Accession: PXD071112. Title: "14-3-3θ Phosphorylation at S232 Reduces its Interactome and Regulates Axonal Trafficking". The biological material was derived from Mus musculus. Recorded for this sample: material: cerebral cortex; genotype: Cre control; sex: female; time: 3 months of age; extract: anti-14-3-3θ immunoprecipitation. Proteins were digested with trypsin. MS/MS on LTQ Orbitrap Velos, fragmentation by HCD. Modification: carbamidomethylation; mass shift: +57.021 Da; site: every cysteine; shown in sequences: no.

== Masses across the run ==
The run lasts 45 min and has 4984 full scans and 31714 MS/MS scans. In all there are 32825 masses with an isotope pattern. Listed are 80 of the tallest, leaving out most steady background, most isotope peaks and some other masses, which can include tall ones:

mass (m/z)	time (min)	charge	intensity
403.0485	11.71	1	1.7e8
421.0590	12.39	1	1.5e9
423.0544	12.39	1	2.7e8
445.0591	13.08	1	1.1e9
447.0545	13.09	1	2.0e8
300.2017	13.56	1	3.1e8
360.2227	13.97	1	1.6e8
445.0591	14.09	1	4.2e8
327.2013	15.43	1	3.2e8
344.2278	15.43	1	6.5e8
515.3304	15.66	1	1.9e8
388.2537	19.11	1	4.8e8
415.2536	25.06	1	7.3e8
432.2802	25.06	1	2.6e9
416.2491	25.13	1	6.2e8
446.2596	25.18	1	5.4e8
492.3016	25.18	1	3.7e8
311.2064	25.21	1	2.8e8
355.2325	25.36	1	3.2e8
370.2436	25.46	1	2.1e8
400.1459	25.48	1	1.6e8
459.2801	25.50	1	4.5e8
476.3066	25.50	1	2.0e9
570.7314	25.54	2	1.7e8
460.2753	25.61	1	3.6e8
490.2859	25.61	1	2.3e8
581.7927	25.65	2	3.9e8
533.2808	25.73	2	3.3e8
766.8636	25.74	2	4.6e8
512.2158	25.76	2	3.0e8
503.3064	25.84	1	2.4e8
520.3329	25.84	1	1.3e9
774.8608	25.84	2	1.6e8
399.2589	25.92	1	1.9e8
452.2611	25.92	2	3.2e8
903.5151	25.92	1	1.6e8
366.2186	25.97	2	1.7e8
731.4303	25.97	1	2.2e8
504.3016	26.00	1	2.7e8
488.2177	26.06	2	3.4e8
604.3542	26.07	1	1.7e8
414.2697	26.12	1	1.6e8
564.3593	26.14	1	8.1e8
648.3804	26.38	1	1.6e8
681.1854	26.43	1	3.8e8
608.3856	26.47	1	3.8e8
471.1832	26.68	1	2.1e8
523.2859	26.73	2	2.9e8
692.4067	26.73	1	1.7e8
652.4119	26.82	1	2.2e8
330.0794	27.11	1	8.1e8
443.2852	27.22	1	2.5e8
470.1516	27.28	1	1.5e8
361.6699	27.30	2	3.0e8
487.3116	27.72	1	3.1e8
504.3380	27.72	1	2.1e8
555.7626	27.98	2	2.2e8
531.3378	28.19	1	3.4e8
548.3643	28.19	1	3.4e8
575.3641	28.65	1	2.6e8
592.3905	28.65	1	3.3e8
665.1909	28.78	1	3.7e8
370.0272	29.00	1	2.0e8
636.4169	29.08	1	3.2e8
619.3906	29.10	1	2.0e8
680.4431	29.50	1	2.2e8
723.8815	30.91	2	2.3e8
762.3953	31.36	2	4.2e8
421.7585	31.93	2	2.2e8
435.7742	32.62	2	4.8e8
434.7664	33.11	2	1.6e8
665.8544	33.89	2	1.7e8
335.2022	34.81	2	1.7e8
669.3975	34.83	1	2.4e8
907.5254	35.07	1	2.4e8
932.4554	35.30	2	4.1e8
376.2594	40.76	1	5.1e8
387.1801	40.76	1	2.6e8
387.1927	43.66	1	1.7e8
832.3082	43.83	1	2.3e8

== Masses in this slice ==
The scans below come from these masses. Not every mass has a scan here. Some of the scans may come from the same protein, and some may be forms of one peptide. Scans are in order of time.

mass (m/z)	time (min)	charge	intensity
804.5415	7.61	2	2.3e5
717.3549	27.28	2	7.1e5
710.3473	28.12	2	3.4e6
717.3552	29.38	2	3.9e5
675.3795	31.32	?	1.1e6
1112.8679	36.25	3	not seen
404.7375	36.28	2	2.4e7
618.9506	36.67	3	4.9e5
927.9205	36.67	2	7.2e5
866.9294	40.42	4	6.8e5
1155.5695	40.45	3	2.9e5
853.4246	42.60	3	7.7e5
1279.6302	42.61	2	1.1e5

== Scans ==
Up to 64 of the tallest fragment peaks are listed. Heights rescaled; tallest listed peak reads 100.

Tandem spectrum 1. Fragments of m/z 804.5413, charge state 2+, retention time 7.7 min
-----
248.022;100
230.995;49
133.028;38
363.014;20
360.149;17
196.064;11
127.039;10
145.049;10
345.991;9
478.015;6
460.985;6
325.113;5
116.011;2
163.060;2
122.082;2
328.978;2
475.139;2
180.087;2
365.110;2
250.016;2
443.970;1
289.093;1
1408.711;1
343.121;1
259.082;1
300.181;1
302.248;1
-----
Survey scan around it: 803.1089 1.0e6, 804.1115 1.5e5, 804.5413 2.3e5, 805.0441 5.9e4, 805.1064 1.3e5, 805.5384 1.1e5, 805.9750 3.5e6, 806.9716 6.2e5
Interpreted peaks: none made
Sequence: none found

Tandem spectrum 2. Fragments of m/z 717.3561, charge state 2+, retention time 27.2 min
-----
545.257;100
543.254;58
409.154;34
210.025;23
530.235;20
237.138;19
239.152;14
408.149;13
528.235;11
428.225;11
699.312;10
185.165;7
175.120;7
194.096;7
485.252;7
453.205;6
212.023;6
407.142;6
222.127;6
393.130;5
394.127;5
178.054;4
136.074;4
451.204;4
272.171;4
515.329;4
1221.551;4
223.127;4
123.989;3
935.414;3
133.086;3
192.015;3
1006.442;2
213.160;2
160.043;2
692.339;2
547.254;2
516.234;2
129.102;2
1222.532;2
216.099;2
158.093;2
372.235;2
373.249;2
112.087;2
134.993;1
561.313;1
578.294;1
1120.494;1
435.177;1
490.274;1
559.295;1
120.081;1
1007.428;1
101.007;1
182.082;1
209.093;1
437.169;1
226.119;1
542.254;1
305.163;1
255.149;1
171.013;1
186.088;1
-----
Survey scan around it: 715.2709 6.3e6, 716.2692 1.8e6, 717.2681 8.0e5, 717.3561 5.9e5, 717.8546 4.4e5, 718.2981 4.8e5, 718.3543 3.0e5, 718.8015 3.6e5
Interpreted peaks:
- 112.087: Imm-R-NH3
- 136.074: Imm-Y
- 158.093: y1-NH3
- 175.120: y1
- 185.165: a2
- 213.160: b2
- 255.149: y2-NH3
- 272.171: y2
- 578.294: y4
- 692.339: y5
- 935.414: y7
- 1006.442: y8
- 1120.494: y9
- 1221.551: y10
Sequence: VITNANENYE(me)PR (low)
Protein: Complement C1q subcomponent subunit B (C1qb, P14106), if the peptide is right

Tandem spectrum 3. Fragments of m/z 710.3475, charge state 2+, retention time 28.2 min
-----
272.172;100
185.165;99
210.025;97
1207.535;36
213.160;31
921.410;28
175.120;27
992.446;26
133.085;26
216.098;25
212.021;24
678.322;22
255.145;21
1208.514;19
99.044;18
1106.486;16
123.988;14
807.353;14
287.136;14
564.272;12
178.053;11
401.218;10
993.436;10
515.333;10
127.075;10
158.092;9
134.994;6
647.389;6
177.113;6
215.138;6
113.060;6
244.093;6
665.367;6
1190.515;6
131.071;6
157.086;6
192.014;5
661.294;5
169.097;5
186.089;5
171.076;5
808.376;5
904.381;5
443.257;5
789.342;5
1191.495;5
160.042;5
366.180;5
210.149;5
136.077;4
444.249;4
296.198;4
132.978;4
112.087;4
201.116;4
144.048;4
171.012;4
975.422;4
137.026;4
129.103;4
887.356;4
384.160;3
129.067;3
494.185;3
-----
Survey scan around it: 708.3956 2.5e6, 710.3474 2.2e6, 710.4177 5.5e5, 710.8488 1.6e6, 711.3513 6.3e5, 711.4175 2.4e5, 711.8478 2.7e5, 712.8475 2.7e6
Interpreted peaks:
- 112.087: Imm-R-NH3
- 136.077: Imm-Y
- 158.092: y1-NH3
- 175.120: y1
- 185.165: a2
- 186.089: int NA
- 213.160: b2
- 215.138: int IT
- 216.098: int TN
- 244.093: int NE
- 255.145: y2-NH3
- 272.172: y2
- 287.136: int TNA
- 296.198: b3-H2O
- 401.218: y3
- 564.272: y4
- 661.294: y5-NH3
- 678.322: y5
- 789.342: y6-H2O
- 807.353: y6
- 904.381: y7-NH3
- 921.410: y7
- 975.422: y8-NH3
- 992.446: y8
- 1106.486: y9
- 1190.515: y10-NH3
- 1207.535: y10
Sequence: VITNANENYEPR (high)
Protein: Complement C1q subcomponent subunit B (C1qb, P14106)

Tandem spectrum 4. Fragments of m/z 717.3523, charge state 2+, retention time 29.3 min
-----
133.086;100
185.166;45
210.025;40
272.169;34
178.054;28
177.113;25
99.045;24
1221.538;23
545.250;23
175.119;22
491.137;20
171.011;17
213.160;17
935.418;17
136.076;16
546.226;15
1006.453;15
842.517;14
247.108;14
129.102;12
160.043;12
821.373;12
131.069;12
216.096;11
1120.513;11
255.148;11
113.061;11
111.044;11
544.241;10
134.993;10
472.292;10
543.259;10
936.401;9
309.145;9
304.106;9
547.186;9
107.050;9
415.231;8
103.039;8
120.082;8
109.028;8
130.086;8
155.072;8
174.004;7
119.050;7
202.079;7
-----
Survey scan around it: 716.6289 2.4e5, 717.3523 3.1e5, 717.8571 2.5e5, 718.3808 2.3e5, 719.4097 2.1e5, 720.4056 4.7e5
Relative to scan 3, the neutral mass is about 14.01 Da heavier. Recurring here: that scan's b2, y1 and y2. Shifted by that mass: that scan's y3 to 415.231, y6 to 821.373, y7 to 935.418, y8 to 1006.453, y9 to 1120.513.
Interpreted peaks:
- 136.076: Imm-Y
- 175.119: y1
- 185.166: a2
- 213.160: b2
- 255.148: y2-NH3
- 272.169: y2
- 415.231: y3
- 821.373: y6
- 935.418: y7
- 1006.453: y8
- 1120.513: y9
- 1221.538: y10
Sequence: VITNANENYE(me)PR (medium) / VITNANE(me)NYEPR (very low)
The fragments leave the site open.
Protein: Complement C1q subcomponent subunit B (C1qb, P14106)

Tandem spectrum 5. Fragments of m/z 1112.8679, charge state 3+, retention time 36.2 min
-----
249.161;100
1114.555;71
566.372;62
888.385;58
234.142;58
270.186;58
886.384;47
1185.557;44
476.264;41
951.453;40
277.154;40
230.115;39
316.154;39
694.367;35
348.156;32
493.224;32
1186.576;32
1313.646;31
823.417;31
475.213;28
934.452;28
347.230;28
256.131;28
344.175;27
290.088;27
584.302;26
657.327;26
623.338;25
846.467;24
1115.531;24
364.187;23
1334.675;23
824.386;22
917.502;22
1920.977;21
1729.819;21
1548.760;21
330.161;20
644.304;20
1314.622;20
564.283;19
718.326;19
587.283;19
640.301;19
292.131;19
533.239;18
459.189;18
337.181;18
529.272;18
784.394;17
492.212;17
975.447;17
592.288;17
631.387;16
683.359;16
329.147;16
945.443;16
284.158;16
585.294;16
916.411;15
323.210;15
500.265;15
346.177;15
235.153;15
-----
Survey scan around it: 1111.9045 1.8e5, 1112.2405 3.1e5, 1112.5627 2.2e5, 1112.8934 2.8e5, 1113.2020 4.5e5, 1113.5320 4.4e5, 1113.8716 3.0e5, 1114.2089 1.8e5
Interpreted peaks:
- 234.142: y2
- 249.161: a2
- 277.154: b2
- 329.147: int QEA
- 346.177: b3-H2O
- 347.230: y3
- 348.156: int EAF
- 364.187: b3
- 475.213: b4-H2O
- 476.264: y4
- 493.224: b4
- 592.288: b5
- 623.338: y5
- 657.327: y11(2+)
- 694.367: y6
- 823.417: y7
- 934.452: y8-NH3
- 1114.555: y9
- 1185.557: y10
- 1313.646: y11
- 1729.819: y15
Sequence: YLSEVASGENKQTTVSNSQQAYQEAFEISK (fairly high)
Protein: 14-3-3 protein beta/alpha (Ywhab, Q9CQV8)

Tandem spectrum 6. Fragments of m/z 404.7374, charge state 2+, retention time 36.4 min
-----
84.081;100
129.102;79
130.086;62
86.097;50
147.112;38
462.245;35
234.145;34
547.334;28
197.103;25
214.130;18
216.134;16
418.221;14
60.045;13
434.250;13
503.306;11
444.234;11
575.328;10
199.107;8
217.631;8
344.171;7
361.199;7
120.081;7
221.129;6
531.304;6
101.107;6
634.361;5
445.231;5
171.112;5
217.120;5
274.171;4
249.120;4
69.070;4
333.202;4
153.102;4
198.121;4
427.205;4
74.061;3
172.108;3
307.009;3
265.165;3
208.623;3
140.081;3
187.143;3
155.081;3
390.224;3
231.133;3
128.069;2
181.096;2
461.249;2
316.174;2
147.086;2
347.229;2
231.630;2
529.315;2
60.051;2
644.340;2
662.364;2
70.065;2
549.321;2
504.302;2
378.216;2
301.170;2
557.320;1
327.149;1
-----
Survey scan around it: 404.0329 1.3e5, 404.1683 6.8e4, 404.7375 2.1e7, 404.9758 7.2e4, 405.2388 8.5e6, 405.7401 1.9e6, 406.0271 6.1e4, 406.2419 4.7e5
Interpreted peaks:
- 60.045: Imm-S
- 84.081: Imm-K-NH3
- 86.097: Imm-L/I
- 101.107: Imm-K
- 129.102: y1-H2O
- 130.086: y1-NH3
- 147.112: y1
- 216.134: y2-H2O
- 217.120: y2-NH3
- 234.145: y2
- 504.302: b4
- 547.334: a5
- 557.320: b5-H2O
- 575.328: b5
- 634.361: y6-H2O
- 644.340: b6-H2O
- 662.364: b6
Sequence: RAIYASK (low) / GRFTISK (very low)
More than one sequence is compatible with the scan.

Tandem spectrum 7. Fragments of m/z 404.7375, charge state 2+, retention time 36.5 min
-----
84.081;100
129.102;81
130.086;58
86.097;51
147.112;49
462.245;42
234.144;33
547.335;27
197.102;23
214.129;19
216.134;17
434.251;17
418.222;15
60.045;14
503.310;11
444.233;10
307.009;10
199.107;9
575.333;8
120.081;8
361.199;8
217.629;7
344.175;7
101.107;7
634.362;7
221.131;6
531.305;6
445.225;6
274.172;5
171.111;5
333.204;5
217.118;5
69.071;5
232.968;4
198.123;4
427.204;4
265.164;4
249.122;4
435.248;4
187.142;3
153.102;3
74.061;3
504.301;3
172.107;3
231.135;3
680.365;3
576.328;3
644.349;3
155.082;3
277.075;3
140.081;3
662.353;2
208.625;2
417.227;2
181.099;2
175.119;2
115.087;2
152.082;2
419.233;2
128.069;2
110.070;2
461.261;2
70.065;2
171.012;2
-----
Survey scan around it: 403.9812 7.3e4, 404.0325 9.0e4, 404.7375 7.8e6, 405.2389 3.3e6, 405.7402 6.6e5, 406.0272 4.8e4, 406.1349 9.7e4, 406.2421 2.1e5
Interpreted peaks:
- 60.045: Imm-S
- 84.081: Imm-K-NH3
- 86.097: Imm-L/I
- 101.107: Imm-K
- 129.102: y1-H2O
- 130.086: y1-NH3
- 147.112: y1
- 216.134: y2-H2O
- 217.118: y2-NH3
- 234.144: y2
- 504.301: b4
- 547.335: a5
- 575.333: b5
- 634.362: y6-H2O
- 644.349: b6-H2O
- 662.353: b6
Sequence: RAIYASK (low) / GRFTISK (very low)
More than one sequence is compatible with the scan.

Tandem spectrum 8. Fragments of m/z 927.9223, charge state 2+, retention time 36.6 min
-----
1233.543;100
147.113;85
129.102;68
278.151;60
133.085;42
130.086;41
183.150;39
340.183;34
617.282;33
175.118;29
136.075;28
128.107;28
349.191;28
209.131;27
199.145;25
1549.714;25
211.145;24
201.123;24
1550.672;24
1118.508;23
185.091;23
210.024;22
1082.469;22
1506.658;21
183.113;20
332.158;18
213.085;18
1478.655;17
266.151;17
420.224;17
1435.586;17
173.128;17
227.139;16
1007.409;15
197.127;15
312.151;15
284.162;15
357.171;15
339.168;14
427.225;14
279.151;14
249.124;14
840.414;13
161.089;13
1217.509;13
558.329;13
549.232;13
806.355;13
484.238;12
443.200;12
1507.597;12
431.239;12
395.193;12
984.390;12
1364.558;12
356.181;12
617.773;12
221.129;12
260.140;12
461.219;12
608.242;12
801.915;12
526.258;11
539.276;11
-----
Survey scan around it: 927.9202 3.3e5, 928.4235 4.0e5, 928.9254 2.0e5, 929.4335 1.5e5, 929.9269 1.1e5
Interpreted peaks:
- 128.107: a1
- 129.102: y1-H2O
- 130.086: y1-NH3
- 136.075: Imm-Y
- 147.113: y1
- 199.145: a2
- 209.131: b2-H2O
- 227.139: b2
- 260.140: y2-H2O
- 278.151: y2
- 332.158: y3-NH3
- 349.191: y3
- 356.181: b3
- 420.224: y4
- 484.238: b4
- 617.282: b10(2+)
- 806.355: y14-NH3(2+)
- 840.414: b7
- 1118.508: b9
- 1233.543: b10
- 1364.558: b11
- 1478.655: a13
- 1506.658: b13
Sequence: (ac)-LAEQAERYDDMAAAMK (fairly high)
Protein: 14-3-3 protein beta/alpha (Ywhab, Q9CQV8) (or a close relative)

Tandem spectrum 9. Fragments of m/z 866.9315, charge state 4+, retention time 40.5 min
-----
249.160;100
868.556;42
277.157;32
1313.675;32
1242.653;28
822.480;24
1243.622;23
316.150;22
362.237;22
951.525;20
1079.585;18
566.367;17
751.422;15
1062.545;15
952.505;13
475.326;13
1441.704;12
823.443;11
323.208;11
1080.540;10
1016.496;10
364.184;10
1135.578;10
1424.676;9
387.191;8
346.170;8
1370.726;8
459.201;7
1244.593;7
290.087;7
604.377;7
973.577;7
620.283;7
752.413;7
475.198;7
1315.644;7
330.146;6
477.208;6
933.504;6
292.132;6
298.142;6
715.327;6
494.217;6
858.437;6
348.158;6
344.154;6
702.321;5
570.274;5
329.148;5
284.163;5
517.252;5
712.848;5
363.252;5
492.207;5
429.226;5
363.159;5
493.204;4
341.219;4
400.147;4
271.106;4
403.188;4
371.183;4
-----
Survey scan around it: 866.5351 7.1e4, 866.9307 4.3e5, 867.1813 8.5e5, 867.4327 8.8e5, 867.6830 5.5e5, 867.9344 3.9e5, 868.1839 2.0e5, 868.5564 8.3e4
Compared with scan 5, this peptide measures about 128.12 Da heavier. Recurring here: scan 5's b2 and b3. Moved by the same mass: scan 5's y4 to 604.377 (y5 here), y6 to 822.480 (y7 here), y7 to 951.525 (y8 here), y9 to 1242.653 (y10 here), y10 to 1313.675 (y11 here).
Interpreted peaks:
- 249.160: a2
- 277.157: b2
- 292.132: int YQ
- 298.142: int SEV-H2O
- 316.150: int SEV
- 329.148: int QEA
- 330.146: int EAF-H2O
- 346.170: b3-H2O
- 348.158: int EAF
- 362.237: y3
- 364.184: b3
- 387.191: int SEVA
- 475.326: y4
- 604.377: y5
- 712.848: y12-NH3(2+)
- 751.422: y6
- 822.480: y7
- 933.504: y8-H2O
- 951.525: y8
- 1062.545: y9-NH3
- 1079.585: y9
- 1135.578: y20-NH3(2+)
- 1242.653: y10
- 1313.675: y11
- 1441.704: y12
Sequence: YLSEVASGENKQTTVSNSQQAYQEAFEISKK (fairly high)
Protein: 14-3-3 protein beta/alpha (Ywhab, Q9CQV8)

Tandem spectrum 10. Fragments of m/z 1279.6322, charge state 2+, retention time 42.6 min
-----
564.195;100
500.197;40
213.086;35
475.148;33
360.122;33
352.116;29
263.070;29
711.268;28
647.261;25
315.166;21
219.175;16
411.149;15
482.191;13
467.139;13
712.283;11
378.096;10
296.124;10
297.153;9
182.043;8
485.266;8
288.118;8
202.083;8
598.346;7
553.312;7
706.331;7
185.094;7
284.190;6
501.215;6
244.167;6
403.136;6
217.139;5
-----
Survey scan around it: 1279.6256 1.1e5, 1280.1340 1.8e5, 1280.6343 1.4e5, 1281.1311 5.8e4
Interpreted peaks:
- 202.083: b2
- 288.118: y3-CH4SO
- 297.153: b3-H2O
- 315.166: b3
- 352.116: y3
- 360.122: int PDM(ox)
- 378.096: int DM(ox)D
- 467.139: y4
- 475.148: int PDM(ox)D
- 485.266: b5
- 500.197: y5-CH4SO
- 564.195: y5
- 598.346: b6
- 647.261: y6-CH4SO
- 711.268: y6
Sequence: NSLLGIEGANSIFTGFLLFPDM(ox)DA (fairly high)
Protein: Complement C1q subcomponent subunit B (C1qb, P14106)

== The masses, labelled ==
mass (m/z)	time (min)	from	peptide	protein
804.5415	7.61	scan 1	unlabelled	-
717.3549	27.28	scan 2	VITNANENYE(me)PR (only a guess)	C1qb, if the peptide is right
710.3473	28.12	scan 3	VITNANENYEPR	C1qb
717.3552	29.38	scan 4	VITNANENYE(me)PR (site uncertain)	C1qb
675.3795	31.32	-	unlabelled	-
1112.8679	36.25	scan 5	YLSEVASGENKQTTVSNSQQAYQEAFEISK	Ywhab
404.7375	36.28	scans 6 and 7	RAIYASK (uncertain)	-
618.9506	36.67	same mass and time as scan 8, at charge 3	(ac)-LAEQAERYDDMAAAMK	Ywhab (or a close relative)
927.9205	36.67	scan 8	(ac)-LAEQAERYDDMAAAMK	Ywhab (or a close relative)
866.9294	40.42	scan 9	YLSEVASGENKQTTVSNSQQAYQEAFEISKK	Ywhab
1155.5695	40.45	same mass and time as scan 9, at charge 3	YLSEVASGENKQTTVSNSQQAYQEAFEISKK	Ywhab
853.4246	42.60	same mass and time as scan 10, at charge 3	NSLLGIEGANSIFTGFLLFPDM(ox)DA	C1qb
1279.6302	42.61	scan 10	NSLLGIEGANSIFTGFLLFPDM(ox)DA	C1qb

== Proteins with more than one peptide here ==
- Scans 3, 4 and 10: 2 peptides of Complement C1q subcomponent subunit B (C1qb, P14106). These scans cover residues 143-154 and 230-253 of its 253 residues. Scan 2 may belong here too.
- Scans 5, 8 and 9: 3 peptides of 14-3-3 protein beta/alpha (Ywhab, Q9CQV8). These scans cover residues 14-29 and 130-160 of its 246 residues. 1 of the peptides could also come from a close relative.